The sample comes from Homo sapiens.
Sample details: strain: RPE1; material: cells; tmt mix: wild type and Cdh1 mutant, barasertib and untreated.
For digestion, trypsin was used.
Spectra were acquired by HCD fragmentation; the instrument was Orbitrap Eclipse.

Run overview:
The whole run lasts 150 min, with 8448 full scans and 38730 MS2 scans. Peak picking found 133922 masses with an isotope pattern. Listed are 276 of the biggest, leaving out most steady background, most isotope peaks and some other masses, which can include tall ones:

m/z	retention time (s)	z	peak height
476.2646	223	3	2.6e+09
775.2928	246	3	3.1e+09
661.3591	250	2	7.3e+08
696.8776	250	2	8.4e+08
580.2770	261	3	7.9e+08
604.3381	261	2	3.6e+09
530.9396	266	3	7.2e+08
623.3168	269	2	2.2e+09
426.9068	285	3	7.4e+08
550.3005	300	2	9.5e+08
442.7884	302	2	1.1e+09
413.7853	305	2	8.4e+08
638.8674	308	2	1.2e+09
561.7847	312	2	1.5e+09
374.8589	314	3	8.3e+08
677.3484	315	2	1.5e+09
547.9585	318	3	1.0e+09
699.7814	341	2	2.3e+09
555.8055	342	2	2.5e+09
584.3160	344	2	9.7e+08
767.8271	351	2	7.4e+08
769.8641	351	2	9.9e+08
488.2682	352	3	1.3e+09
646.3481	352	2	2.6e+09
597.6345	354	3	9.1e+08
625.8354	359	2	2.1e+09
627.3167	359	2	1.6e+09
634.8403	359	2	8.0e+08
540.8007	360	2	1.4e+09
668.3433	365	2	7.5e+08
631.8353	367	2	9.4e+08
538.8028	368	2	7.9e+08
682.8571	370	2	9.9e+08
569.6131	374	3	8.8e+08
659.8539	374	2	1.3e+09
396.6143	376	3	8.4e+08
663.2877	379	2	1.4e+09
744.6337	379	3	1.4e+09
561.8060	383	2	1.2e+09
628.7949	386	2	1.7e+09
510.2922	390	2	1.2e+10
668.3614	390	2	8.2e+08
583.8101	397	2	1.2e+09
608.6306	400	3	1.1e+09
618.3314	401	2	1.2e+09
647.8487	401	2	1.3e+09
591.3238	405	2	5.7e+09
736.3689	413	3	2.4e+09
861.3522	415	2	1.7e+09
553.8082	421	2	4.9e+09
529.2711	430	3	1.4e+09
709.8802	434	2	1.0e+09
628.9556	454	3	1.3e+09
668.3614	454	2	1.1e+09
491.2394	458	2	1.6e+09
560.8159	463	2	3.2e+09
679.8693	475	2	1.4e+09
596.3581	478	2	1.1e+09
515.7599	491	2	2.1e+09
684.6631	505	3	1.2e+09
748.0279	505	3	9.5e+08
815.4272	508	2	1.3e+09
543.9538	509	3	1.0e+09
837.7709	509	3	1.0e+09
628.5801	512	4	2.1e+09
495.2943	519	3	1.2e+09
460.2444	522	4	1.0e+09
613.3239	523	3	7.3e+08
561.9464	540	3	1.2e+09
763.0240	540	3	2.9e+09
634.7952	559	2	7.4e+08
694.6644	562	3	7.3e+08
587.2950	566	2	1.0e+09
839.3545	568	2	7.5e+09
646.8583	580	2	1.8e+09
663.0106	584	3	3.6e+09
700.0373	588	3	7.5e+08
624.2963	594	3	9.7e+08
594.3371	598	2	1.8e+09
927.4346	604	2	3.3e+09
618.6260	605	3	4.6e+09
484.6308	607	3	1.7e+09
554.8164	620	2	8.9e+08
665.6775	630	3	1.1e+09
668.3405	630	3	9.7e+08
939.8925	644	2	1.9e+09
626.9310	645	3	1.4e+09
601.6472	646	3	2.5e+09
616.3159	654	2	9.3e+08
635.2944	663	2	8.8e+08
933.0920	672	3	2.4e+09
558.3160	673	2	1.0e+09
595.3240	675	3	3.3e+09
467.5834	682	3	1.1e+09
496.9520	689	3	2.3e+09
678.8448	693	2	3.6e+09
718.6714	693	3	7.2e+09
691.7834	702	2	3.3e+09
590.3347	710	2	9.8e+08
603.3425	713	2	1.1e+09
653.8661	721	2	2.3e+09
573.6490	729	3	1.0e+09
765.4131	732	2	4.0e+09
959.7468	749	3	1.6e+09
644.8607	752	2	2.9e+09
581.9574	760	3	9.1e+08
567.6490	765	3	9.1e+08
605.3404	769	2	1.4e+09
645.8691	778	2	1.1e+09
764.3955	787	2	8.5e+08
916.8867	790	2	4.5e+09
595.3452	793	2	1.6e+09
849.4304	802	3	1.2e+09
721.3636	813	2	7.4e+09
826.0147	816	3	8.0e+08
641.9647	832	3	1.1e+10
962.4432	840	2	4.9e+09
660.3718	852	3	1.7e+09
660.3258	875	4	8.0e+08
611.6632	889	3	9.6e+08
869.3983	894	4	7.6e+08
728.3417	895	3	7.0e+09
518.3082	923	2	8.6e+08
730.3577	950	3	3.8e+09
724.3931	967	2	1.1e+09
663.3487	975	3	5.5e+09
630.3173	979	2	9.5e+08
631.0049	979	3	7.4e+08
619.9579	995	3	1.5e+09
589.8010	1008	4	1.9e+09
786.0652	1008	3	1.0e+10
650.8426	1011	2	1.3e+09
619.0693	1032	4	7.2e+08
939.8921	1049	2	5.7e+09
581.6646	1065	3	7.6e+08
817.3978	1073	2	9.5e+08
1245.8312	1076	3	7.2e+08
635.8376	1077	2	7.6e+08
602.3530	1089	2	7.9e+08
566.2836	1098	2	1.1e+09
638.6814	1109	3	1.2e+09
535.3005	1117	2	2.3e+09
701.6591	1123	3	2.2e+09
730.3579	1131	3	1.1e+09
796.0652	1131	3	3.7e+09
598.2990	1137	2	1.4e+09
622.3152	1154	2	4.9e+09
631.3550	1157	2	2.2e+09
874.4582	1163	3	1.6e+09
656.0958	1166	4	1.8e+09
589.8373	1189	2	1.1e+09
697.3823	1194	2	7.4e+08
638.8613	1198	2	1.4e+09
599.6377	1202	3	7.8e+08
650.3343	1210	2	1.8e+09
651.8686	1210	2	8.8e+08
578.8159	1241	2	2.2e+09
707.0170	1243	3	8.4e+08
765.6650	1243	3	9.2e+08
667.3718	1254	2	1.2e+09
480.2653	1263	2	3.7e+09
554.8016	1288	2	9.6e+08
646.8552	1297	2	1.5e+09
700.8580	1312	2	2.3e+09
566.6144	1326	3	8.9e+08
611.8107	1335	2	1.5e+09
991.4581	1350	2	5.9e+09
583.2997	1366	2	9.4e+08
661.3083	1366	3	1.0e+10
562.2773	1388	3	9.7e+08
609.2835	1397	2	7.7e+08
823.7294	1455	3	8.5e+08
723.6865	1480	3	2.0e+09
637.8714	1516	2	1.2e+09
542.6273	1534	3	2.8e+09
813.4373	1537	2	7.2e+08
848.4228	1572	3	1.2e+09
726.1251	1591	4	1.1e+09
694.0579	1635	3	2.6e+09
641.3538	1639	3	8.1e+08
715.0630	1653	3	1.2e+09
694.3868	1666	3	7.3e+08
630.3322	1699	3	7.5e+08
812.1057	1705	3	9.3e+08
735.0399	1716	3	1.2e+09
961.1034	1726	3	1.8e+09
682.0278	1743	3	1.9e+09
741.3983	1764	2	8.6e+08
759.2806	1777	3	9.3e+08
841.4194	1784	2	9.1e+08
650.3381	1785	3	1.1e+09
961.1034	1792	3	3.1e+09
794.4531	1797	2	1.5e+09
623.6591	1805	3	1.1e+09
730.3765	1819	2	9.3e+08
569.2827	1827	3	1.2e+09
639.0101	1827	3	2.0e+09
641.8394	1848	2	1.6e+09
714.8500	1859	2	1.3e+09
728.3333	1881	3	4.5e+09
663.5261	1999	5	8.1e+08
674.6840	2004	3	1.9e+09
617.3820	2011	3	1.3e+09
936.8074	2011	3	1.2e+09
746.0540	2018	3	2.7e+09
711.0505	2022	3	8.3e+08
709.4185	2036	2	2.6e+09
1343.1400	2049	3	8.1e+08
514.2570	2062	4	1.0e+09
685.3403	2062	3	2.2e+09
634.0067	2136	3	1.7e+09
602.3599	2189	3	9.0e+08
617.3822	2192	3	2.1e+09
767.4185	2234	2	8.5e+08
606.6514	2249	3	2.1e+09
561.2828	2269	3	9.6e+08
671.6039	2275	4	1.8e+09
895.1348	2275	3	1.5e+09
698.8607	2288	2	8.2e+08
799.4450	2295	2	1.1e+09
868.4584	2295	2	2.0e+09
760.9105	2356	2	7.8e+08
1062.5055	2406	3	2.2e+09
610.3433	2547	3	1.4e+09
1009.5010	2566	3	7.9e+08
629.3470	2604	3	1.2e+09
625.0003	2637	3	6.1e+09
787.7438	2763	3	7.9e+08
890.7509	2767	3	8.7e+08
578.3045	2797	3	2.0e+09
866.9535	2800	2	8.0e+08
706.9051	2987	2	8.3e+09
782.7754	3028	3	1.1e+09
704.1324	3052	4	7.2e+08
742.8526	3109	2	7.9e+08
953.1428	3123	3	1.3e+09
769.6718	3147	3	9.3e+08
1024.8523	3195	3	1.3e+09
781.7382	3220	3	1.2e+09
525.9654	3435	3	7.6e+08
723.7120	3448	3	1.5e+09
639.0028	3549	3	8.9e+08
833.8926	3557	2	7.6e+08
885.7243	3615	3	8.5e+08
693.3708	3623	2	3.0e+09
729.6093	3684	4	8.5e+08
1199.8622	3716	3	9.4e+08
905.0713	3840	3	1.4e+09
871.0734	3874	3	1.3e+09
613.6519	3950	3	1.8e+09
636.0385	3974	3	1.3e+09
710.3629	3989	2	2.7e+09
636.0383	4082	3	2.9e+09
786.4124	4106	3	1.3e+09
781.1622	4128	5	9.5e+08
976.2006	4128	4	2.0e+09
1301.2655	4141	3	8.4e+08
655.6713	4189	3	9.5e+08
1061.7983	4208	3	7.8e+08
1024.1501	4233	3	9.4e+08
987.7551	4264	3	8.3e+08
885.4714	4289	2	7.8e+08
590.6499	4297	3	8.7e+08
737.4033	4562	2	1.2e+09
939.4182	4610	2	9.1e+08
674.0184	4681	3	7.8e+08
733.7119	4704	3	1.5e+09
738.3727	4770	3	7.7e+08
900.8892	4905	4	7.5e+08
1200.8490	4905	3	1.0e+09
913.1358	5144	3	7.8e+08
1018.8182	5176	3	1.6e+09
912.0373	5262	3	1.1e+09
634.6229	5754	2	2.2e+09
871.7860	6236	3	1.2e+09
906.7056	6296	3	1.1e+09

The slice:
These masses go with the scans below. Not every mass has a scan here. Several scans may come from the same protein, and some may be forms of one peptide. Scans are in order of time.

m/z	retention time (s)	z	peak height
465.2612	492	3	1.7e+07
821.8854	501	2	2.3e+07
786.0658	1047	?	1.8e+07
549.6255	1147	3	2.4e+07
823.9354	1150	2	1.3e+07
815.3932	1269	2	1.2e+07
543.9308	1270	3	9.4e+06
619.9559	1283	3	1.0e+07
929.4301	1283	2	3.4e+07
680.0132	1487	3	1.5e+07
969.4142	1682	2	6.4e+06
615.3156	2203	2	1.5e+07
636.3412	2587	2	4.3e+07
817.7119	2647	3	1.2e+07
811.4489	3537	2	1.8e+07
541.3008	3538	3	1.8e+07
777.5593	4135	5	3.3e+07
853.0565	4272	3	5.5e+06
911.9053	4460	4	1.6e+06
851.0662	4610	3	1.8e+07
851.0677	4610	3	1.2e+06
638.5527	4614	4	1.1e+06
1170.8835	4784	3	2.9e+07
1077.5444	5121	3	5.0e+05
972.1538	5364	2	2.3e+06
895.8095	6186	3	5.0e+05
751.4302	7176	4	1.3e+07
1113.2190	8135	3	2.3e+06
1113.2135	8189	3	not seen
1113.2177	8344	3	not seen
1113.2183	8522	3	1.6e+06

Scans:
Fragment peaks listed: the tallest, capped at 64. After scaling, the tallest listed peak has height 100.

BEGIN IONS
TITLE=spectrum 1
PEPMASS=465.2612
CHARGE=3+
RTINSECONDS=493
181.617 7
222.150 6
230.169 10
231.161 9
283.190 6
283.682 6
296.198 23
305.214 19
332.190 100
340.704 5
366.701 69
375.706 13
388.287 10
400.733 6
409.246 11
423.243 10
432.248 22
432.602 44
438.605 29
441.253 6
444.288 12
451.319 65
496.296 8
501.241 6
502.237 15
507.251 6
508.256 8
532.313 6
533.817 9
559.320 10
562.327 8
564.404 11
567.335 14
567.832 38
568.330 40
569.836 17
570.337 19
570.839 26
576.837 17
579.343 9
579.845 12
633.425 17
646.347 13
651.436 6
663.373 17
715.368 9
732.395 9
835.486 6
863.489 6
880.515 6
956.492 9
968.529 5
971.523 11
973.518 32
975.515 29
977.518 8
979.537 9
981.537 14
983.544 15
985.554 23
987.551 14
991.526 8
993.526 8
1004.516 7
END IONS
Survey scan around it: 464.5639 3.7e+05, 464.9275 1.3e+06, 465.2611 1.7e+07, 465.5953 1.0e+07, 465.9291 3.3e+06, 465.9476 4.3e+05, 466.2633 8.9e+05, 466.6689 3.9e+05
Rank 1: [Acetyl]-MSLQVLNDK[TMTpro]
P(correct): 0.98
Source protein: Transforming acidic coiled-coil-containing protein 3 (TACC3, Q9Y6A5)
What each peak is: y2++ 283.682, y3-NH3++ 332.190, y3++ 340.704, y1 451.319, b4 502.237, y7++ 567.335, y3-NH3 663.373

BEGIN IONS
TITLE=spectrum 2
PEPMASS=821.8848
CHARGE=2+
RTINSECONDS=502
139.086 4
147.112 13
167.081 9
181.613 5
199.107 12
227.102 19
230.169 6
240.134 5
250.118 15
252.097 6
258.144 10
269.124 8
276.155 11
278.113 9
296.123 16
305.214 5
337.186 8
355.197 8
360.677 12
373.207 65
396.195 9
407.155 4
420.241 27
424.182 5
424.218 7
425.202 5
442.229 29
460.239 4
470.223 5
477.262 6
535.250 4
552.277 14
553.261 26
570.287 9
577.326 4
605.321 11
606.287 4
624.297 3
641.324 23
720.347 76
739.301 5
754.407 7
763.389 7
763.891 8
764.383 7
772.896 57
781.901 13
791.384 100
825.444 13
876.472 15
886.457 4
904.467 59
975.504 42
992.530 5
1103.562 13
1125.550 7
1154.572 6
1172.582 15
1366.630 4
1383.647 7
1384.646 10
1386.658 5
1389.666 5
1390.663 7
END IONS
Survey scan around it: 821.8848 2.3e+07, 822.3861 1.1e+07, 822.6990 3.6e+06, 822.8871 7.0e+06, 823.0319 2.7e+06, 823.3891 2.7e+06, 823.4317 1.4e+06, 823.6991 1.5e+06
Rank 1: not identified

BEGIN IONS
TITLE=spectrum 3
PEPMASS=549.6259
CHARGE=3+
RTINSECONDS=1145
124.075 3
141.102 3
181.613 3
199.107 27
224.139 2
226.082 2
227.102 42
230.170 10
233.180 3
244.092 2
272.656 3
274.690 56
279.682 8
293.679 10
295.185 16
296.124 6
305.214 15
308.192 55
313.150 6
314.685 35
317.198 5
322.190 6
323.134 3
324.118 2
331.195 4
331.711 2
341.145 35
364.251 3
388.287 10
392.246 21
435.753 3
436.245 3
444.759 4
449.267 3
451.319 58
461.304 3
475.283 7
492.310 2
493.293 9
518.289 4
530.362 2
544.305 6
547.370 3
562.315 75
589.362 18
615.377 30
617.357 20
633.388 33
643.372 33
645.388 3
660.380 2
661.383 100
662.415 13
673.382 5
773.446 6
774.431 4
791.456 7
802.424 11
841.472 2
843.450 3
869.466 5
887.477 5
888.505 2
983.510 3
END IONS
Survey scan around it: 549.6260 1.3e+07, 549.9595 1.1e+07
Rank 1: [TMTpro]-STS[Phospho]VPENPK[TMTpro]
P(correct): 0.98
Source protein: Glucocorticoid receptor (NR3C1, P04150)
What each peak is: internal-PE-CO 199.107, internal-EN-H2O 226.082, internal-PE 227.102, internal-EN 244.092, y2++ 274.690, cleaved tag 305.214, internal-PEN-H2O 323.134, y3++ 331.711, internal-PEN 341.145, a1 364.251, b1 392.246, y5-H2O++ 435.753, y5-NH3++ 436.245, y5++ 444.759, y1 451.319, b2-H2O 475.283, b2 493.293, y2-H2O 530.362, b3-H3PO4 562.315, y3-NH3 645.388, b4-H3PO4 661.383, y3 662.415, y4-H2O 773.446, y4-NH3 774.431, y4 791.456, b6-H3PO4 887.477, y5 888.505

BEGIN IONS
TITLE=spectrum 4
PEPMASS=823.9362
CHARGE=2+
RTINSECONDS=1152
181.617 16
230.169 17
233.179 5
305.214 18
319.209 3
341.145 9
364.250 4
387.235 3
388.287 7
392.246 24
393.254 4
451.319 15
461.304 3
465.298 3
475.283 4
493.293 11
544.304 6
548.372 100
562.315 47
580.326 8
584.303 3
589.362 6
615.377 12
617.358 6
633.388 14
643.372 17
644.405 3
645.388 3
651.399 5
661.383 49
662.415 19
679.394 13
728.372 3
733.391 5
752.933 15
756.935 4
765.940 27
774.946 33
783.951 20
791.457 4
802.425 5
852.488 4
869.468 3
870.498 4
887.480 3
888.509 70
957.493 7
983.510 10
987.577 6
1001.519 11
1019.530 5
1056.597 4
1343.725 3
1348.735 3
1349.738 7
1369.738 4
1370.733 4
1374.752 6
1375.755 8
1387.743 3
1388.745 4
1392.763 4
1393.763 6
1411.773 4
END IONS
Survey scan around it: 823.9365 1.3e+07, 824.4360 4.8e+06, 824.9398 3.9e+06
Same neutral mass as scan 3, at another charge and at about the same time. The peaks in common include that scan's b1, b2, y1, y3, y4 and y5.
Rank 1: [TMTpro]-STS[Phospho]VPENPK[TMTpro]
P(correct): 0.99
Source protein: Glucocorticoid receptor (NR3C1, P04150)
What each peak is: cleaved tag 305.214, internal-PEN 341.145, a1 364.250, b1 392.246, y1 451.319, a2 465.298, b2-H2O 475.283, b2 493.293, y2 548.372, b3-H3PO4 562.315, y3-H2O 644.405, y3-NH3 645.388, b4-H3PO4 661.383, y3 662.415, p-H3PO4++ 774.946, y4 791.457, y5-H2O 870.498, b6-H3PO4 887.480, y5 888.509, y6 987.577, b7-H3PO4 1001.519, y7-H3PO4 1056.597

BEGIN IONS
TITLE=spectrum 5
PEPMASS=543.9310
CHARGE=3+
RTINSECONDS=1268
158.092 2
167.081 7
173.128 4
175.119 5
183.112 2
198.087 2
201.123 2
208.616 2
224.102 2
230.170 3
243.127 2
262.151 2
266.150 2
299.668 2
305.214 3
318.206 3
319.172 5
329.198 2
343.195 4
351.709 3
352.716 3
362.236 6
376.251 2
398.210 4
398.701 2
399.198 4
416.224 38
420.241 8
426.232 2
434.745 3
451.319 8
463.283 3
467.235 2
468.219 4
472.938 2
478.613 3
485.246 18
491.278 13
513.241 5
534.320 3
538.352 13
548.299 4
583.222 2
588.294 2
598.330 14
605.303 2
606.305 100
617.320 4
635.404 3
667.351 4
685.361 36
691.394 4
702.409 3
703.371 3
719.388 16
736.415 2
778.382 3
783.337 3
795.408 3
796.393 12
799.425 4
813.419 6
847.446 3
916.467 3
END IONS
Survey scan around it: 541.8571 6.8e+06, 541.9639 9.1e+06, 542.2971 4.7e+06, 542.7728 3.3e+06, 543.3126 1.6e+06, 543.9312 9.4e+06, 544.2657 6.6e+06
Rank 1: [TMTpro]-GEDLQSIS[Phospho]PGSR
P(correct): 0.99
Source protein: TNF receptor-associated factor 1 (TRAF1, Q13077)
What each peak is: y1-NH3 158.092, internal-SI-CO 173.128, y1 175.119, internal-SI-H2O 183.112, internal-SI 201.123, y4++ 208.616, y5-H3PO4++ 243.127, y2 262.151, y6-H3PO4++ 299.668, cleaved tag 305.214, y3 319.172, b1 362.236, y4-H2O 398.210, y4-NH3 399.198, y4 416.224, a2 463.283, y5-H3PO4 485.246, b2 491.278, y5 583.222, b3-H2O 588.294, y6-H3PO4 598.330, b3 606.305, y7-H3PO4 685.361, a4 691.394, b4 719.388, y7 783.337, y8-H3PO4 813.419, b5 847.446, b6-H2O 916.467

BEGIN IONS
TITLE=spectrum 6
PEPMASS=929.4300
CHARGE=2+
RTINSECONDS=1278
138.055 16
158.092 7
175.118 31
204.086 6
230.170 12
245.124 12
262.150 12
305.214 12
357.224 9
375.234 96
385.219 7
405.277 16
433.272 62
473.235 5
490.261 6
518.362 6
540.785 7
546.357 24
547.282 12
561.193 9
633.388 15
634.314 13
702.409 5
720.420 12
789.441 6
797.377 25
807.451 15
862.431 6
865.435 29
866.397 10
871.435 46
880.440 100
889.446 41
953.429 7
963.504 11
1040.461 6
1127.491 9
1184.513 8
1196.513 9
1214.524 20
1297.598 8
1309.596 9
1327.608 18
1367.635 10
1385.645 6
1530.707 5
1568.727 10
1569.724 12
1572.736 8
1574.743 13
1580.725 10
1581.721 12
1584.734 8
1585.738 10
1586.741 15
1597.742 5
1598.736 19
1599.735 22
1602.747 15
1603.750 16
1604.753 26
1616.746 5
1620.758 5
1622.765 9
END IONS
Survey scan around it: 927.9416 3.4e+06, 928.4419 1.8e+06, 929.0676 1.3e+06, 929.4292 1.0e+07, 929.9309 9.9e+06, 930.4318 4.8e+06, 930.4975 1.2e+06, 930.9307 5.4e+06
Rank 1: [TMTpro]-QLSSSSS[Phospho]YSGDISR
P(correct): 0.95
Other possibilities: [TMTpro]-QLSSSS[Phospho]SYSGDISR (confidence 0.05)
Same sequence; the site is what is uncertain.
Source protein: Multidrug resistance-associated protein 1 (ABCC1, P33527)
What each peak is for the leading candidate: y1-NH3 158.092, y1 175.118, y2-NH3 245.124, y2 262.150, cleaved tag 305.214, y3-H2O 357.224, y3 375.234, a1 405.277, b1 433.272, y4-NH3 473.235, y4 490.261, a2 518.362, b2 546.357, y5 547.282, b3 633.388, y6 634.314, b4-H2O 702.409, b4 720.420, b5-H2O 789.441, y7 797.377, b5 807.451, y8-H3PO4 866.397, p-H3PO4++ 880.440, y9-H3PO4 953.429, b7-H3PO4 963.504, y10-H3PO4 1040.461, y11-H3PO4 1127.491, y12-H3PO4 1214.524, y13-H3PO4 1327.608, b11-H3PO4 1385.645

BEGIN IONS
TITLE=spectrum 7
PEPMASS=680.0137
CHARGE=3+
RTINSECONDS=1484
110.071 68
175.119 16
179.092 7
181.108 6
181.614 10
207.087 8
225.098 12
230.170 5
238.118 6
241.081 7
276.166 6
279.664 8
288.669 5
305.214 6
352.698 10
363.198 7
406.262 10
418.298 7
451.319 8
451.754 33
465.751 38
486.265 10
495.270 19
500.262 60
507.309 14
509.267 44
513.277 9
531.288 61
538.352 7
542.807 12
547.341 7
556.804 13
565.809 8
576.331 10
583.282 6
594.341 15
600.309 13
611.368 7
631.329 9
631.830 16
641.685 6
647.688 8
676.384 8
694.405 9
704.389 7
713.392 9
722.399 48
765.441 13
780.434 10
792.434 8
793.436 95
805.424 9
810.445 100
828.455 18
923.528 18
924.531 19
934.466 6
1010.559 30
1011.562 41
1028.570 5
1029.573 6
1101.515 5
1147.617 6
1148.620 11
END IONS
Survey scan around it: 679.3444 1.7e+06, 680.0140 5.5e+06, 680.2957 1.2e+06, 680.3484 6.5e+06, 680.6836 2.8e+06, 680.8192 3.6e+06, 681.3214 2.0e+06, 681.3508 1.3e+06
Rank 1: [TMTpro]-TTSQAHSLPLS[Phospho]PASTR
P(correct): 0.99
Source protein: Nuclear factor NF-kappa-B p105 subunit (NFKB1, P19838)
What each peak is: imm. H 110.071, y1 175.119, internal-HS-H2O 207.087, internal-HS 225.098, y2 276.166, cleaved tag 305.214, y3 363.198, b1 406.262, b6++ 465.751, b7-H2O++ 500.262, b2 507.309, b7++ 509.267, y5-H2O 513.277, y5 531.288, b8-H2O++ 556.804, b8++ 565.809, b3-H2O 576.331, b3 594.341, y6-H3PO4 600.309, a4 694.405, b4-H2O 704.389, y7-H3PO4 713.392, b4 722.399, a5 765.441, b5 793.436, y8-H3PO4 810.445, y9-H3PO4 923.528, y9-H3PO4 13C 924.531, y10-H3PO4 1010.559, y11-H3PO4 1147.617

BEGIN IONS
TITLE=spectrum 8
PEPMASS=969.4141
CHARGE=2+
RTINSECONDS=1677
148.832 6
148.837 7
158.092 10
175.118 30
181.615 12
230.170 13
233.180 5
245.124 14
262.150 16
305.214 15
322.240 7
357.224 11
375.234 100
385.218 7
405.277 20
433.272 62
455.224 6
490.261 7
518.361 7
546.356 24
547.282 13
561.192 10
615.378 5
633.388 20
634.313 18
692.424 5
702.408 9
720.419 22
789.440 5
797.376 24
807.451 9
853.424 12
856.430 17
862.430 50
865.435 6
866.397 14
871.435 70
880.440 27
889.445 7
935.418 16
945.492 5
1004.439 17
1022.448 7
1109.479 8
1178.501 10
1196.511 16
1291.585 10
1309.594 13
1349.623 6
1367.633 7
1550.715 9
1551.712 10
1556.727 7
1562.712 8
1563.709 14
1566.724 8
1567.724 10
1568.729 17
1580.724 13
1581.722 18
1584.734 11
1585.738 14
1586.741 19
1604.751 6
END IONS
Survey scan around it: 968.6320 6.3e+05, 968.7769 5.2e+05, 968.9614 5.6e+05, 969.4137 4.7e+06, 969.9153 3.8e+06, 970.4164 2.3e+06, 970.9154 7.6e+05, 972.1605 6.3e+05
Relative to scan 6, the neutral mass is about 79.97 Da heavier. Recurring here: scan 6's b5, y1, y2, y3, y4, y5, y6 and y7.
Rank 1: [TMTpro]-QLSSSS[Phospho]S[Phospho]YSGDISR
P(correct): 0.90
Other possibilities: [TMTpro]-QLSSS[Phospho]SS[Phospho]YSGDISR (confidence 0.05)
Same sequence; the site is what is uncertain.
Source protein: Multidrug resistance-associated protein 1 (ABCC1, P33527)
What each peak is for the leading candidate: y1-NH3 158.092, y1 175.118, y2-NH3 245.124, y2 262.150, cleaved tag 305.214, y3-H2O 357.224, y3 375.234, a1 405.277, b1 433.272, y4 490.261, a2 518.361, b2 546.356, y5 547.282, b3-H2O 615.378, b3 633.388, y6 634.313, a4 692.424, b4-H2O 702.408, b4 720.419, b5-H2O 789.440, y7 797.376, b5 807.451, y8-H3PO4 866.397

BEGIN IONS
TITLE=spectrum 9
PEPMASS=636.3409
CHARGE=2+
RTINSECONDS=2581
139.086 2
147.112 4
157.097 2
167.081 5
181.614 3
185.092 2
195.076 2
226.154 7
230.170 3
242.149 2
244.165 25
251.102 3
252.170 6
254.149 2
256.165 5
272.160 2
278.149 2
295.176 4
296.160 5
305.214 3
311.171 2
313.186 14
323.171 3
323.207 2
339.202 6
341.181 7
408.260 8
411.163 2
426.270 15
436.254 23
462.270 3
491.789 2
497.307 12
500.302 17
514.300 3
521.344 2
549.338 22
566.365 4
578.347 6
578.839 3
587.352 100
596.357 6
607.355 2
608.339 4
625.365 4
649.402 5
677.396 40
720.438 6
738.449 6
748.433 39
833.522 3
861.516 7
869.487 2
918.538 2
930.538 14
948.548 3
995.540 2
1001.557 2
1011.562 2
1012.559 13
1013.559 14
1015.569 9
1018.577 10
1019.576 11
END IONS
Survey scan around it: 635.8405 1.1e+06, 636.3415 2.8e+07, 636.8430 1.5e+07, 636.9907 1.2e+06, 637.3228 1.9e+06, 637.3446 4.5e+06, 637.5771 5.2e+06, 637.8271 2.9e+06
Rank 1: none found

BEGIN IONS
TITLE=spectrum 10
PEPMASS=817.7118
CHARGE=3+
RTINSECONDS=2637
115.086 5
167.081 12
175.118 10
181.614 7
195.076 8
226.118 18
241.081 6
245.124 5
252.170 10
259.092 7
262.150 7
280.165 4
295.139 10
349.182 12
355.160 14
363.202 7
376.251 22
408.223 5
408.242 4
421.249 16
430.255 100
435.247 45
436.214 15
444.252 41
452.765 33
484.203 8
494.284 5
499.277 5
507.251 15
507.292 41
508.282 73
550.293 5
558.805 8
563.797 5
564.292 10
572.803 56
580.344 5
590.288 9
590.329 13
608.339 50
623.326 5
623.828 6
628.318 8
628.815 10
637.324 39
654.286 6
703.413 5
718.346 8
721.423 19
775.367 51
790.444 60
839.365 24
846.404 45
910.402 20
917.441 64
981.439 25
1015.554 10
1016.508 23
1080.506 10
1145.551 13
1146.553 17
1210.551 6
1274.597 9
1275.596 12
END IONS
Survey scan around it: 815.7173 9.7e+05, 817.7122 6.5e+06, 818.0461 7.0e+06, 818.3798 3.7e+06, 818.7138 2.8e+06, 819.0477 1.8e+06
Rank 1: [TMTpro]-AMTLS[Phospho]PQEEVAAGQM[Oxidation]ASSSR
P(correct): 0.99
Source protein: Transforming acidic coiled-coil-containing protein 3 (TACC3, Q9Y6A5)
What each peak is: y1 175.118, y2-NH3 245.124, y2 262.150, y3 349.182, internal-PQE 355.160, b1 376.251, y4 436.214, internal-PQEE 484.203, y5 507.251, b2 507.292, a3 580.344, y6-CH4SO 590.288, b3-H2O 590.329, b3 608.339, y6 654.286, b4-H2O 703.413, y7-CH4SO 718.346, b4 721.423, y8-CH4SO 775.367, b5-H3PO4 790.444, y8 839.365, y9-CH4SO 846.404, y9 910.402, y10-CH4SO 917.441, y10 981.439, b7-H3PO4 1015.554, y11-CH4SO 1016.508, y11 1080.506, y12-CH4SO 1145.551, y12-CH4SO 13C 1146.553, y13-CH4SO 1274.597, y13-CH4SO 13C 1275.596

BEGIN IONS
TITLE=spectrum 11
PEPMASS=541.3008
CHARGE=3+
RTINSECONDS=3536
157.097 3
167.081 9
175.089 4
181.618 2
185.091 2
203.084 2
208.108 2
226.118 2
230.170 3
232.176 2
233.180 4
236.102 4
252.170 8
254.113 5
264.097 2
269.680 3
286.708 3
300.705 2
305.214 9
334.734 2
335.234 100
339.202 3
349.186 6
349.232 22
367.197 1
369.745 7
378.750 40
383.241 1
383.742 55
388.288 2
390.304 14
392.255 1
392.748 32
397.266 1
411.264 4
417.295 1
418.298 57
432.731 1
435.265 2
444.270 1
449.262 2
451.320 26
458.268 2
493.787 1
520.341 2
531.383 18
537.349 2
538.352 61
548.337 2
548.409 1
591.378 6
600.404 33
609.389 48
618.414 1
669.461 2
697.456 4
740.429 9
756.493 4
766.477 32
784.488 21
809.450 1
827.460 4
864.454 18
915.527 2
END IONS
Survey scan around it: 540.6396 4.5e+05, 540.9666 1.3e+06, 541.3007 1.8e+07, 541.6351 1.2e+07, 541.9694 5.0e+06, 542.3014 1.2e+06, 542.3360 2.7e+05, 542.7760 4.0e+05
Rank 1: [TMTpro]-ILS[Phospho]PSMASK[TMTpro]
P(correct): 0.99
Source protein: Transforming acidic coiled-coil-containing protein 3 (TACC3, Q9Y6A5)
What each peak is: internal-PS-CO 157.097, internal-PS-H2O 167.081, internal-MA-CO 175.089, internal-PS 185.091, internal-MA 203.084, y2++ 269.680, cleaved tag 305.214, a1 390.304, b1 418.298, y1 451.320, y2-H2O 520.341, b2 531.383, y2 538.352, y3-H2O 591.378, b3-H3PO4 600.404, y3 609.389, b4-H3PO4 697.456, y4 740.429, b5-H3PO4 784.488, y5-H2O 809.450, y5 827.460, b5-H2O 864.454, b6-H3PO4 915.527

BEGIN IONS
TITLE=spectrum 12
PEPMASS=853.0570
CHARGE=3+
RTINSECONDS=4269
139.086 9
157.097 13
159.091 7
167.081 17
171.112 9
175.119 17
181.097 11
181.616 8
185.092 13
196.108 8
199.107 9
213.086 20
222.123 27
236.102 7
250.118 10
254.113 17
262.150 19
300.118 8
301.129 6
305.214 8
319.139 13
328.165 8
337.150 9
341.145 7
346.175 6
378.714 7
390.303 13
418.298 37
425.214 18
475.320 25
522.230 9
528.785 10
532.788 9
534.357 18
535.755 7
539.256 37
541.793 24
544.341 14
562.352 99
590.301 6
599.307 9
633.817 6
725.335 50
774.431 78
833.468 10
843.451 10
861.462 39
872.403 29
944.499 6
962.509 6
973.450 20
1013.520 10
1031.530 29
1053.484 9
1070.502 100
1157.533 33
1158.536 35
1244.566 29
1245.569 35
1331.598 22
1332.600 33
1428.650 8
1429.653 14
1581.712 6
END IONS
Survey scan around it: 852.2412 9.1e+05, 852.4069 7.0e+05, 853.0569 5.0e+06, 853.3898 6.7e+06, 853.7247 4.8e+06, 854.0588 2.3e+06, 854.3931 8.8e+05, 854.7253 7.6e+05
Rank 1: [TMTpro]-LGSPDSTS[Phospho]PSSSPTFWNYSR
P(correct): 0.98
Source protein: Transmembrane protein 209 (TMEM209, Q96SK2)
What each peak is: internal-SP-CO 157.097, imm. W 159.091, internal-SP-H2O 167.081, internal-PT-CO 171.112, y1 175.119, internal-PT-H2O 181.097, internal-SP 185.092, internal-PT 199.107, internal-PD 213.086, y2 262.150, internal-SPD 300.118, internal-WN 301.129, cleaved tag 305.214, internal-PTF-H2O 328.165, internal-PTF 346.175, a1 390.303, b1 418.298, y3 425.214, b2 475.320, y4-NH3 522.230, a3 534.357, y8++ 535.755, y4 539.256, b3-H2O 544.341, b3 562.352, y5 725.335, b5 774.431, a6 833.468, b6-H2O 843.451, b6 861.462, y6 872.403, b7-H2O 944.499, b7 962.509, y7 973.450, b8-H3PO4 1031.530, y8-NH3 1053.484, y8 1070.502, y9 1157.533, y9 13C 1158.536, y10 1244.566, y10 13C 1245.569, y11 1331.598, y11 13C 1332.600, y12 1428.650, y12 13C 1429.653

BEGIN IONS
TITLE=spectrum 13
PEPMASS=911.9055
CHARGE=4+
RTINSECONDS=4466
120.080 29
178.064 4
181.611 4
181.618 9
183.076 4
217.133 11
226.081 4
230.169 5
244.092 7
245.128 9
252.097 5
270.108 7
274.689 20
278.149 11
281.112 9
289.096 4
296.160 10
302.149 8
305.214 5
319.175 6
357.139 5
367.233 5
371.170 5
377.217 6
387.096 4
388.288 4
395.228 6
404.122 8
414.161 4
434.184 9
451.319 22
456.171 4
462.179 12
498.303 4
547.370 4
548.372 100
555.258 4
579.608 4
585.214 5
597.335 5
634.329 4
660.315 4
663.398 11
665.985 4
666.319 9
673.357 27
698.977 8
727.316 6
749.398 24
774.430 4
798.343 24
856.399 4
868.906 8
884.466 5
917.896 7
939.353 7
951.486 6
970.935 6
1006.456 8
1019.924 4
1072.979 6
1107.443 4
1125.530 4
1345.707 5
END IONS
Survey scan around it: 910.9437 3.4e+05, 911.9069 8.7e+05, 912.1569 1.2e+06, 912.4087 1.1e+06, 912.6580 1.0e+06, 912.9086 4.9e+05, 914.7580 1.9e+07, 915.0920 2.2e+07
Rank 1: [Acetyl]-AS[Phospho]SSGSSPRPAPDENEFPFGC[Carbamidomethyl]PPTVC[Carbamidomethyl]QDPK[TMTpro]
P(correct): 0.25
Other possibilities: [Acetyl]-ASSSGSS[Phospho]PRPAPDENEFPFGC[Carbamidomethyl]PPTVC[Carbamidomethyl]QDPK[TMTpro] (confidence 0.25); [Acetyl]-ASS[Phospho]SGSSPRPAPDENEFPFGC[Carbamidomethyl]PPTVC[Carbamidomethyl]QDPK[TMTpro] (confidence 0.20); [Acetyl]-ASSS[Phospho]GSSPRPAPDENEFPFGC[Carbamidomethyl]PPTVC[Carbamidomethyl]QDPK[TMTpro] (confidence 0.10)
Same sequence; the site is what is uncertain.
Source protein: TNF receptor-associated factor 1 (TRAF1, Q13077)
What each peak is for the leading candidate: imm. F 120.080, b2-H3PO4 183.076, internal-FP-CO 217.133, internal-EN-H2O 226.081, internal-EN 244.092, internal-FP 245.128, b3-H3PO4 270.108, y2++ 274.689, internal-PPT-H2O 278.149, internal-C[Carbamidomethyl]Q 289.096, internal-PPT 296.160, internal-PFG 302.149, cleaved tag 305.214, b4-H3PO4 357.139, internal-PPTV 395.228, internal-C[Carbamidomethyl]QD 404.122, b5-H3PO4 414.161, y1 451.319, internal-PDEN 456.171, internal-PFGC[Carbamidomethyl] 462.179, y2 548.372, internal-PPTVC[Carbamidomethyl] 555.258, internal-PDENE 585.214, internal-PRPAPD 634.329, y3 663.398, y9++ 673.357, y4-NH3 774.430, b9 939.353, y5 951.486, b11 1107.443, y9 1345.707

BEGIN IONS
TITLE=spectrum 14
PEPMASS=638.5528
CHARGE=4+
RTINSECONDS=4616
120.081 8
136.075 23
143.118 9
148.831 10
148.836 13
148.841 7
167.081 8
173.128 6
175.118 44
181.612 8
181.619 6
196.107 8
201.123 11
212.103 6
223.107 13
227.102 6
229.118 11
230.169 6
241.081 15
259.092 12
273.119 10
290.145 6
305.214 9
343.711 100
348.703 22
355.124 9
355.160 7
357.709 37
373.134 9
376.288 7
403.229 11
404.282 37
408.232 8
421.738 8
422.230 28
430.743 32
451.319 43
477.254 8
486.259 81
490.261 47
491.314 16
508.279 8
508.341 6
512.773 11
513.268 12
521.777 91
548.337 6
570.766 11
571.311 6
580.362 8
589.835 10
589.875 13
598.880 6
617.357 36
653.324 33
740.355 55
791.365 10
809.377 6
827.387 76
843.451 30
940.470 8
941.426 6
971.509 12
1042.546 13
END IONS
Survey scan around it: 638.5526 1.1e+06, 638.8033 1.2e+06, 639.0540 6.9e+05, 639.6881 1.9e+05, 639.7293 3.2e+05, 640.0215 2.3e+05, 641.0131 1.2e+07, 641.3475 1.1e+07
Rank 1: [TMTpro]-VSGS[Phospho]PEQAVEENLSSYSLDR
P(correct): 0.99
Source protein: Transforming acidic coiled-coil-containing protein 3 (TACC3, Q9Y6A5)
What each peak is: imm. Y 136.075, y1 175.118, y2-NH3 273.119, y2 290.145, cleaved tag 305.214, internal-EEN-H2O 355.124, internal-PEQ 355.160, internal-EEN 373.134, a1 376.288, y3 403.229, b1 404.282, y4 490.261, b2 491.314, b3 548.337, b4-H3PO4 617.357, y5 653.324, y6 740.355, y7-H2O 809.377, y7 827.387, b6-H3PO4 843.451, y8 940.470, b6 941.426, b7-H3PO4 971.509, b8-H3PO4 1042.546

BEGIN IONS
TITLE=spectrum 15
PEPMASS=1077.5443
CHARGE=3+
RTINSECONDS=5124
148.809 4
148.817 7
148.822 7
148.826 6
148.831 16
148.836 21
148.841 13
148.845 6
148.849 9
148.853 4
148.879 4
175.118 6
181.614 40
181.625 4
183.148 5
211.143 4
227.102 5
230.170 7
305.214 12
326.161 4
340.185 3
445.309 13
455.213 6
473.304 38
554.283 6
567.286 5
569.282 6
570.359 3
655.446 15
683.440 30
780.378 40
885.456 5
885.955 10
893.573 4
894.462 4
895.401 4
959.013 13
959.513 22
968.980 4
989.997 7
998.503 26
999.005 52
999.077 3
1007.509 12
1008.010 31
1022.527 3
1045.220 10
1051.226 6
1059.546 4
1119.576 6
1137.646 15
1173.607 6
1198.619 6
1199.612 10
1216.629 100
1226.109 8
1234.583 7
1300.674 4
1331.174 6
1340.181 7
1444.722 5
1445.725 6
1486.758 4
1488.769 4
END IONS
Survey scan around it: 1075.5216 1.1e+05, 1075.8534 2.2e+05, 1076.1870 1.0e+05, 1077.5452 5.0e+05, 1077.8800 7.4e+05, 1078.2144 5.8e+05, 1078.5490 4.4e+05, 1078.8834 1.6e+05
Rank 1: unidentified

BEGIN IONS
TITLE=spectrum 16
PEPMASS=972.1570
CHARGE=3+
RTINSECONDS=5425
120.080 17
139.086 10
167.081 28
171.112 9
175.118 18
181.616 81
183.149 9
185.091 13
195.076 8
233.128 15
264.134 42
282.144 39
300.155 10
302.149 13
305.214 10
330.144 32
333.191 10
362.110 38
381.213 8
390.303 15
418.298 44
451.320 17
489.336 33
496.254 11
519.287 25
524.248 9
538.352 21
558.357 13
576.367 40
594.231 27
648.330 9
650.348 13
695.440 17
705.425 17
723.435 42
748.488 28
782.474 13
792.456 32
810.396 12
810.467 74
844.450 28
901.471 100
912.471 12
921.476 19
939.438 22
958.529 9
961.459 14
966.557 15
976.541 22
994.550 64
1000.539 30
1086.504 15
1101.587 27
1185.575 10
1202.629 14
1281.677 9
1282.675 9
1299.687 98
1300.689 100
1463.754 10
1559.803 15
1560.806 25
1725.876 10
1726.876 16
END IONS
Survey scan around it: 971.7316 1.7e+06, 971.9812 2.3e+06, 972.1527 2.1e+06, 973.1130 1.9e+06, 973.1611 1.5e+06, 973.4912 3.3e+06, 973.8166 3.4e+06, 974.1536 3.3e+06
Rank 1: [TMTpro]-LASFSPSPPS[Phospho]PYPTTVGPVESSGLR
P(correct): 0.95
Source protein: Transmembrane protein 209 (TMEM209, Q96SK2)
What each peak is: imm. F 120.080, internal-SP-H2O 167.081, internal-GL 171.112, y1 175.118, internal-SP 185.091, internal-PSP-H2O 264.134, internal-PSP 282.144, internal-PTT 300.155, cleaved tag 305.214, internal-PPS[Phospho] 362.110, a1 390.303, b1 418.298, b2 489.336, y5 519.287, b3-H2O 558.357, b3 576.367, y6 648.330, y13++ 650.348, a4 695.440, b4-H2O 705.425, b4 723.435, a5 782.474, b5-H2O 792.456, b5 810.467, y8 844.450, y9 901.471, a7 966.557, b7-H2O 976.541, b7 994.550, y10 1000.539, y11 1101.587, y12 1202.629, y13-H2O 1281.677, y13-H2O 13C 1282.675, y13 1299.687, y13 13C 1300.689, y15 1559.803, y15 13C 1560.806, y17-H3PO4 1725.876, y17-H3PO4 13C 1726.876

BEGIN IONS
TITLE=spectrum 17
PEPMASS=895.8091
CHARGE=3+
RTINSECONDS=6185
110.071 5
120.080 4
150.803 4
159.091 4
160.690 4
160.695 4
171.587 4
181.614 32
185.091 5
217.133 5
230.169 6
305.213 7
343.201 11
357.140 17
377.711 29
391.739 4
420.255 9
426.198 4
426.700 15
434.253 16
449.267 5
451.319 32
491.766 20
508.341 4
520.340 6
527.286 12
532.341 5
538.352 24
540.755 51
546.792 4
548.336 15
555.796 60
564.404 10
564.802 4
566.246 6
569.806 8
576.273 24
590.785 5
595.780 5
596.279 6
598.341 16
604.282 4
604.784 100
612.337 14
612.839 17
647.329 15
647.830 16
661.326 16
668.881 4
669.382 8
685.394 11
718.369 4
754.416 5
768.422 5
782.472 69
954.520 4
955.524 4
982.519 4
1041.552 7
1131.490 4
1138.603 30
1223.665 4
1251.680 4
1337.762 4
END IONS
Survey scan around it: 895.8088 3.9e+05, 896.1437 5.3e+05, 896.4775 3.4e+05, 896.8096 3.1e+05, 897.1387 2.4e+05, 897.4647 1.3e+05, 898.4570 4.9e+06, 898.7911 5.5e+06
Rank 1: [TMTpro]-GSVHS[Phospho]LDAGLLLPSGDPFSK[TMTpro]
P(correct): 0.99
Source protein: Rab GTPase-binding effector protein 1 (RABEP1, Q15276)
What each peak is: imm. H 110.071, imm. F 120.080, internal-PS 185.091, cleaved tag 305.213, b4++ 343.201, internal-PSGD 357.140, b5-H3PO4++ 377.711, y4++ 391.739, b5++ 426.700, b6-H3PO4++ 434.253, b2 449.267, y1 451.319, b7-H3PO4++ 491.766, a3 520.340, b8-H3PO4++ 527.286, y2 538.352, b7++ 540.755, b3 548.336, b9-H3PO4++ 555.796, y8++ 569.806, b8++ 576.273, b9-H2O++ 595.780, b9-H2O++ 13C 596.279, b9++ 604.784, b10-H3PO4++ 612.337, b10-H3PO4++ 13C 612.839, b10++ 661.326, b11-H3PO4++ 668.881, b4 685.394, b5-H3PO4 754.416, y4 782.472, y6 954.520, y6 13C 955.524, b7-H3PO4 982.519, y7 1041.552, y8 1138.603, b10-H3PO4 1223.665, y9 1251.680

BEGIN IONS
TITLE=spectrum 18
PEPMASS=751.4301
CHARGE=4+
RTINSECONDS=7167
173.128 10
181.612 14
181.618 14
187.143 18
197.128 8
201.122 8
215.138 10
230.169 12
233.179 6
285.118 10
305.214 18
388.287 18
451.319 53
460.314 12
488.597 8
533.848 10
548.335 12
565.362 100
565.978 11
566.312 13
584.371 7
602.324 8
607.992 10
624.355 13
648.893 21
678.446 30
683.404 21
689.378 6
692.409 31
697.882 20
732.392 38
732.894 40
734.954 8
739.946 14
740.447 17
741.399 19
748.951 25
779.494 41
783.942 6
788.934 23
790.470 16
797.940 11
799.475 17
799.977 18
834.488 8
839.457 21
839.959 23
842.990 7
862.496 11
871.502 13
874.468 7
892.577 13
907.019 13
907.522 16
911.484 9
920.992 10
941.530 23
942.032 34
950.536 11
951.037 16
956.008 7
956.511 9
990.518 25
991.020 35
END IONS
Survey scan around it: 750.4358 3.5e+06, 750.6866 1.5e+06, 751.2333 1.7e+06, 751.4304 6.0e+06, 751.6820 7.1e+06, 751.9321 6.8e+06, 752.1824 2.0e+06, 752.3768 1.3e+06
Rank 1: [TMTpro]-K[TMTpro]LS[Phospho]FTESLTSGASLLTLNK[TMTpro]
P(correct): 0.99
Source protein: Nuclear factor NF-kappa-B p105 subunit (NFKB1, P19838)
What each peak is: internal-SL-CO 173.128, internal-LT-CO 187.143, internal-LT-H2O 197.128, internal-SL 201.122, internal-LT 215.138, cleaved tag 305.214, y1 451.319, b3-H3PO4++ 460.314, b4-H3PO4++ 533.848, y2-NH3 548.335, y2 565.362, b5-H3PO4++ 584.371, b5-H2O++ 624.355, b6-H3PO4++ 648.893, y3 678.446, b7-H3PO4++ 692.409, b6++ 697.882, b7-H2O++ 732.392, b7-H2O++ 13C 732.894, b7++ 741.399, b8-H3PO4++ 748.951, y4 779.494, b8-H2O++ 788.934, b8++ 797.940, b9-H3PO4++ 799.475, b9-H3PO4++ 13C 799.977, b9-H2O++ 839.457, b9-H2O++ 13C 839.959, b10-H3PO4++ 842.990, b11-H3PO4++ 871.502, y5 892.577, b12-H3PO4++ 907.019, b12-H3PO4++ 13C 907.522, b11-H2O++ 911.484, b13-H3PO4++ 950.536, b13-H3PO4++ 13C 951.037, b12++ 956.008, b12++ 13C 956.511, b13-H2O++ 990.518, b13-NH3++ 991.020

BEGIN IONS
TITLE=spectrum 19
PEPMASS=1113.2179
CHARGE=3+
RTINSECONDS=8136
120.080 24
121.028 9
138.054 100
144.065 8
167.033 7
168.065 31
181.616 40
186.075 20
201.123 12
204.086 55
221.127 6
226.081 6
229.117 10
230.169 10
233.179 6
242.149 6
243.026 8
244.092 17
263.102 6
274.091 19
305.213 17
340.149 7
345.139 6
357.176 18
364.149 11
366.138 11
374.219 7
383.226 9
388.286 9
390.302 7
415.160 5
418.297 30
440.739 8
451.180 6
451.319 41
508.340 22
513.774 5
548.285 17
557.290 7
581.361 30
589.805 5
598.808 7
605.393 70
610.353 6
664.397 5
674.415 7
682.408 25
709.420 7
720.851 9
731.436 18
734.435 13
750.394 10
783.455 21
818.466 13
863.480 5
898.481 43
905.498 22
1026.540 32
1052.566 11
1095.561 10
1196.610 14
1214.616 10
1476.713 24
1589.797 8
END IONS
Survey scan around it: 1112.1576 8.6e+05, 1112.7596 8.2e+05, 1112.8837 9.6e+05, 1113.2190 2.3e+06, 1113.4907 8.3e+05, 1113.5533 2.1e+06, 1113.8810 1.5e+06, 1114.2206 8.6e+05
Rank 1: [TMTpro]-LYTTDQSTFDILQDLEFSSGS[Phospho]PGK[TMTpro]
P(correct): 0.98
Source protein: Glucocorticoid receptor (NR3C1, P04150)
What each peak is: imm. F 120.080, internal-DI-CO 201.123, internal-DI 229.117, internal-LQ 242.149, internal-DQ 244.092, internal-FD 263.102, cleaved tag 305.213, internal-TDQ 345.139, internal-LQD 357.176, internal-TFD 364.149, a1 390.302, b1 418.297, internal-STFD 451.180, y1 451.319, y2 508.340, b2 581.361, y3 605.393, b3-H2O 664.397, y4-H3PO4 674.415, b3 682.408, y5-H3PO4 731.436, b4 783.455, y6-H3PO4 818.466, b5 898.481, y7-H3PO4 905.498, b6 1026.540, y8-H3PO4 1052.566, b7-H2O 1095.561, b8-H2O 1196.610, b8 1214.616, b10 1476.713, b11 1589.797

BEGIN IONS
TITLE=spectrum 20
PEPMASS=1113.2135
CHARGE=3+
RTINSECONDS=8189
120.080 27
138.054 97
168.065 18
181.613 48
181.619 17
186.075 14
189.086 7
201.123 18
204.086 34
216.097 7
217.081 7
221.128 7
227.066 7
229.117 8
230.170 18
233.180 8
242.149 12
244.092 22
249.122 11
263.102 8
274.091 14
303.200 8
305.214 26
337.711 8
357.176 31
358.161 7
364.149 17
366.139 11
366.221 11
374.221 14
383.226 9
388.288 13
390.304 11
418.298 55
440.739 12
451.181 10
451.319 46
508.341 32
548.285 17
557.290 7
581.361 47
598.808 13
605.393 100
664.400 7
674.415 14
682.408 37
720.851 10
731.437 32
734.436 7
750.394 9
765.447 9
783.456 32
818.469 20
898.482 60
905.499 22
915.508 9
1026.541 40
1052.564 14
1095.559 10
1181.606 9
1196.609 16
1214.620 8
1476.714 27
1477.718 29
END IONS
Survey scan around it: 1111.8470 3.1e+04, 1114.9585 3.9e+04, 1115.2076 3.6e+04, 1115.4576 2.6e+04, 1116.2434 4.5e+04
Same precursor as scan 19. Shared peaks include scan 19's b4, b5, b6, b8, b10, y1, y2 and y3.
Rank 1: [TMTpro]-LYTTDQSTFDILQDLEFSSGS[Phospho]PGK[TMTpro]
P(correct): 0.99
Source protein: Glucocorticoid receptor (NR3C1, P04150)
What each peak is: imm. F 120.080, internal-ST 189.086, internal-DI-CO 201.123, internal-QS 216.097, internal-TD 217.081, internal-TF-CO 221.128, internal-DI 229.117, internal-LQ 242.149, internal-DQ 244.092, internal-TF 249.122, internal-FD 263.102, y3++ 303.200, cleaved tag 305.214, y4-H3PO4++ 337.711, internal-LQD 357.176, internal-DLE 358.161, internal-TFD 364.149, y5-H3PO4++ 366.221, a1 390.304, b1 418.298, internal-STFD 451.181, y1 451.319, y2 508.341, b2 581.361, y3 605.393, b3-H2O 664.400, y4-H3PO4 674.415, b3 682.408, y5-H3PO4 731.437, b4-H2O 765.447, b4 783.456, y6-H3PO4 818.469, b5 898.482, y7-H3PO4 905.499, b6 1026.541, y8-H3PO4 1052.564, b7-H2O 1095.559, y9-H3PO4 1181.606, b8-H2O 1196.609, b8 1214.620, b10 1476.714, b10 13C 1477.718

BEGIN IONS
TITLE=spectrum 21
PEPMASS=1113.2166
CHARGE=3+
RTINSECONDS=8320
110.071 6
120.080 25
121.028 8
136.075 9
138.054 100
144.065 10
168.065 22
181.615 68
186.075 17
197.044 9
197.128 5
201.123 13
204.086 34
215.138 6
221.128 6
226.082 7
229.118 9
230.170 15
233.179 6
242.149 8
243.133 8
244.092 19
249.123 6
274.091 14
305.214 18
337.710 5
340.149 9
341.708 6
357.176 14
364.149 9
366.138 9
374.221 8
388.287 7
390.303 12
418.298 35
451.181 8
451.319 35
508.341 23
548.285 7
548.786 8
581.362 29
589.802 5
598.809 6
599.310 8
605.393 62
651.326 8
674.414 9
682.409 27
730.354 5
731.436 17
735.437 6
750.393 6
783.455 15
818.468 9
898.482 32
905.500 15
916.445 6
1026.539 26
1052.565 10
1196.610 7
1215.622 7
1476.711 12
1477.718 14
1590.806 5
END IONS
Same precursor as scan 19, but 3 min later. Shared peaks include that scan's b3, b4, b5, b6, b10, y1, y2 and y3.
Rank 1: [TMTpro]-LYTTDQSTFDILQDLEFSSGS[Phospho]PGK[TMTpro]
P(correct): 0.99
Source protein: Glucocorticoid receptor (NR3C1, P04150)
What each peak is: imm. F 120.080, imm. Y 136.075, internal-DI-CO 201.123, internal-LE-CO 215.138, internal-TF-CO 221.128, internal-DI 229.118, internal-LQ 242.149, internal-LE 243.133, internal-DQ 244.092, internal-TF 249.123, cleaved tag 305.214, y4-H3PO4++ 337.710, internal-LQD 357.176, internal-TFD 364.149, a1 390.303, b1 418.298, internal-STFD 451.181, y1 451.319, y2 508.341, b2 581.362, y3 605.393, y4-H3PO4 674.414, b3 682.409, y5-H3PO4 731.436, b4 783.455, y6-H3PO4 818.468, b5 898.482, y7-H3PO4 905.500, y6 916.445, b6 1026.539, y8-H3PO4 1052.565, b8-H2O 1196.610, b10 1476.711, b10 13C 1477.718

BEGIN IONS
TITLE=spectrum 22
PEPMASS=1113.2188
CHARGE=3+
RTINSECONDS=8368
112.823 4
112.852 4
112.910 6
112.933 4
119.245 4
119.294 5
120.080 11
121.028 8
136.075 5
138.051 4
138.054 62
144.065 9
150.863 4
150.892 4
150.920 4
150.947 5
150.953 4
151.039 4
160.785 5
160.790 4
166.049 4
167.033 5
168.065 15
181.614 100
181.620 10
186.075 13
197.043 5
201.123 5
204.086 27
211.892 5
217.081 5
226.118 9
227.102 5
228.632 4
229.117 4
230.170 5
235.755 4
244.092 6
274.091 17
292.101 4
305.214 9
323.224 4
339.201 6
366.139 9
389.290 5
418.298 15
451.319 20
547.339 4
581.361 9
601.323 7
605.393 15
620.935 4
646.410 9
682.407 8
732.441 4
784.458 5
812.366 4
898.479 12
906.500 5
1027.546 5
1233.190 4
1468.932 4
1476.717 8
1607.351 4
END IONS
The same precursor as scan 19, but 4 min later. Recurring here: that scan's b1, b2, b3, b5, b10, y1 and y3.
Rank 1: [TMTpro]-LYTTDQSTFDILQDLEFSSGS[Phospho]PGK[TMTpro]
P(correct): 0.60
Other possibilities: [TMTpro]-LYTTDQSTFDILQDLEFSS[Phospho]GSPGK[TMTpro] (confidence 0.15); [TMTpro]-LYTTDQSTFDILQDLEFS[Phospho]SGSPGK[TMTpro] (confidence 0.10)
Same sequence; the site is what is uncertain.
Source protein: Glucocorticoid receptor (NR3C1, P04150)
What each peak is for the leading candidate: imm. F 120.080, imm. Y 136.075, cleaved tag 305.214, b1 418.298, y1 451.319, b2 581.361, y3 605.393, b3 682.407, b5 898.479, b10 1476.717

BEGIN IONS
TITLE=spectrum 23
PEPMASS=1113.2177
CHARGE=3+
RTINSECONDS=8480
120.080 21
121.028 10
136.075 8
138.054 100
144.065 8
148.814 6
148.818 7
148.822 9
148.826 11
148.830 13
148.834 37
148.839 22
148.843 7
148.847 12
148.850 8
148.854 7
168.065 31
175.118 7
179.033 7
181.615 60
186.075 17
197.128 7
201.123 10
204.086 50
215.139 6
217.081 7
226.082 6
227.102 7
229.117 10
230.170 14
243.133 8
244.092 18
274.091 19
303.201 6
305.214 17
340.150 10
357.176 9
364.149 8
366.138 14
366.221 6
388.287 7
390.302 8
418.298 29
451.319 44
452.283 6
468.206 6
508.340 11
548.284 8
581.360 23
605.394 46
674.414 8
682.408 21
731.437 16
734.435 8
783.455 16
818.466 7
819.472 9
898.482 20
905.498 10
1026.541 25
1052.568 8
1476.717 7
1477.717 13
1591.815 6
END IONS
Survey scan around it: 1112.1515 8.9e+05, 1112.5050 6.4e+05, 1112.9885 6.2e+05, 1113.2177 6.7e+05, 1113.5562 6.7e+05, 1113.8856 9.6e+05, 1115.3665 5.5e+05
The same precursor as scan 19, but 6 min later. The peaks in common include scan 19's b3, b4, b5, b6, b10, y1, y2 and y3.
Rank 1: [TMTpro]-LYTTDQSTFDILQDLEFSSGS[Phospho]PGK[TMTpro]
P(correct): 0.99
Source protein: Glucocorticoid receptor (NR3C1, P04150)
What each peak is: imm. F 120.080, imm. Y 136.075, y3++ 303.201, cleaved tag 305.214, internal-LQD 357.176, internal-TFD 364.149, y5-H3PO4++ 366.221, a1 390.302, b1 418.298, y1 451.319, y2 508.340, b2 581.360, y3 605.394, y4-H3PO4 674.414, b3 682.408, y5-H3PO4 731.437, b4 783.455, y6-H3PO4 818.466, b5 898.482, y7-H3PO4 905.498, b6 1026.541, y8-H3PO4 1052.568, b10 1476.717

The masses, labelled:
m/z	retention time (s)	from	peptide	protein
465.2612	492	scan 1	[Acetyl]-MSLQVLNDK[TMTpro]	TACC3
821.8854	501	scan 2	unknown	-
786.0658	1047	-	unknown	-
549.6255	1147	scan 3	[TMTpro]-STS[Phospho]VPENPK[TMTpro]	NR3C1
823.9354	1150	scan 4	[TMTpro]-STS[Phospho]VPENPK[TMTpro]	NR3C1
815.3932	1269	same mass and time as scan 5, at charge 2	[TMTpro]-GEDLQSIS[Phospho]PGSR	TRAF1
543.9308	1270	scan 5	[TMTpro]-GEDLQSIS[Phospho]PGSR	TRAF1
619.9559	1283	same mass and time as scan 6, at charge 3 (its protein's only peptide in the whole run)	[TMTpro]-QLSSSSS[Phospho]YSGDISR (site uncertain)	ABCC1 (rests on one peptide)
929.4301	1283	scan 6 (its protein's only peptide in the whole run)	[TMTpro]-QLSSSSS[Phospho]YSGDISR (site uncertain)	ABCC1 (rests on one peptide)
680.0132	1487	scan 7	[TMTpro]-TTSQAHSLPLS[Phospho]PASTR	NFKB1
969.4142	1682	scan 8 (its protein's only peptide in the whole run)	[TMTpro]-QLSSSS[Phospho]S[Phospho]YSGDISR (site uncertain)	ABCC1 (rests on one peptide)
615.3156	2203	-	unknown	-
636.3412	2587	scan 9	unknown	-
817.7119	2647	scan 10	[TMTpro]-AMTLS[Phospho]PQEEVAAGQM[Oxidation]ASSSR	TACC3
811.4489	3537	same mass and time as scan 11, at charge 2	[TMTpro]-ILS[Phospho]PSMASK[TMTpro]	TACC3
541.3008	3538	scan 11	[TMTpro]-ILS[Phospho]PSMASK[TMTpro]	TACC3
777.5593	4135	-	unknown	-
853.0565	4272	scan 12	[TMTpro]-LGSPDSTS[Phospho]PSSSPTFWNYSR	TMEM209
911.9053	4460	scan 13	[Acetyl]-AS[Phospho]SSGSSPRPAPDENEFPFGC[Carbamidomethyl]PPTVC[Carbamidomethyl]QDPK[TMTpro] (site uncertain)	TRAF1
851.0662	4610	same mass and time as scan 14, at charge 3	[TMTpro]-VSGS[Phospho]PEQAVEENLSSYSLDR	TACC3
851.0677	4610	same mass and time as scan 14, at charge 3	[TMTpro]-VSGS[Phospho]PEQAVEENLSSYSLDR	TACC3
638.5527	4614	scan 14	[TMTpro]-VSGS[Phospho]PEQAVEENLSSYSLDR	TACC3
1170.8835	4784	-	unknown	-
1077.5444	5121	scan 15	unknown	-
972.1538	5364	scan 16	[TMTpro]-LASFSPSPPS[Phospho]PYPTTVGPVESSGLR	TMEM209
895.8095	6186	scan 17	[TMTpro]-GSVHS[Phospho]LDAGLLLPSGDPFSK[TMTpro]	RABEP1
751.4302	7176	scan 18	[TMTpro]-K[TMTpro]LS[Phospho]FTESLTSGASLLTLNK[TMTpro]	NFKB1
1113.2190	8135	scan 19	[TMTpro]-LYTTDQSTFDILQDLEFSSGS[Phospho]PGK[TMTpro]	NR3C1
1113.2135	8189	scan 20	[TMTpro]-LYTTDQSTFDILQDLEFSSGS[Phospho]PGK[TMTpro]	NR3C1
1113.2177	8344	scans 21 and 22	[TMTpro]-LYTTDQSTFDILQDLEFSSGS[Phospho]PGK[TMTpro]	NR3C1
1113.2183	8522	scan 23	[TMTpro]-LYTTDQSTFDILQDLEFSSGS[Phospho]PGK[TMTpro]	NR3C1

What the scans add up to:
- Scans 1, 10, 11 and 14: 4 peptides of Transforming acidic coiled-coil-containing protein 3 (TACC3, Q9Y6A5). These scans cover residues 1-9, 69-77, 174-193 and 313-332 of its 838 residues.
- Scans 3, 4, 19, 20, 21, 22 and 23: 2 peptides of Glucocorticoid receptor (NR3C1, P04150). These scans cover residues 132-140 and 183-206 of its 777 residues.
- Scans 5 and 13: 2 peptides of TNF receptor-associated factor 1 (TRAF1, Q13077). These scans cover residues 2-31 and 59-70 of its 416 residues.
- Scans 7 and 18: 2 peptides of Nuclear factor NF-kappa-B p105 subunit (NFKB1, P19838). These scans cover residues 897-912 and 935-953 of its 968 residues.
- Scans 12 and 16: 2 peptides of Transmembrane protein 209 (TMEM209, Q96SK2). These scans cover residues 192-216 and 258-277 of its 561 residues.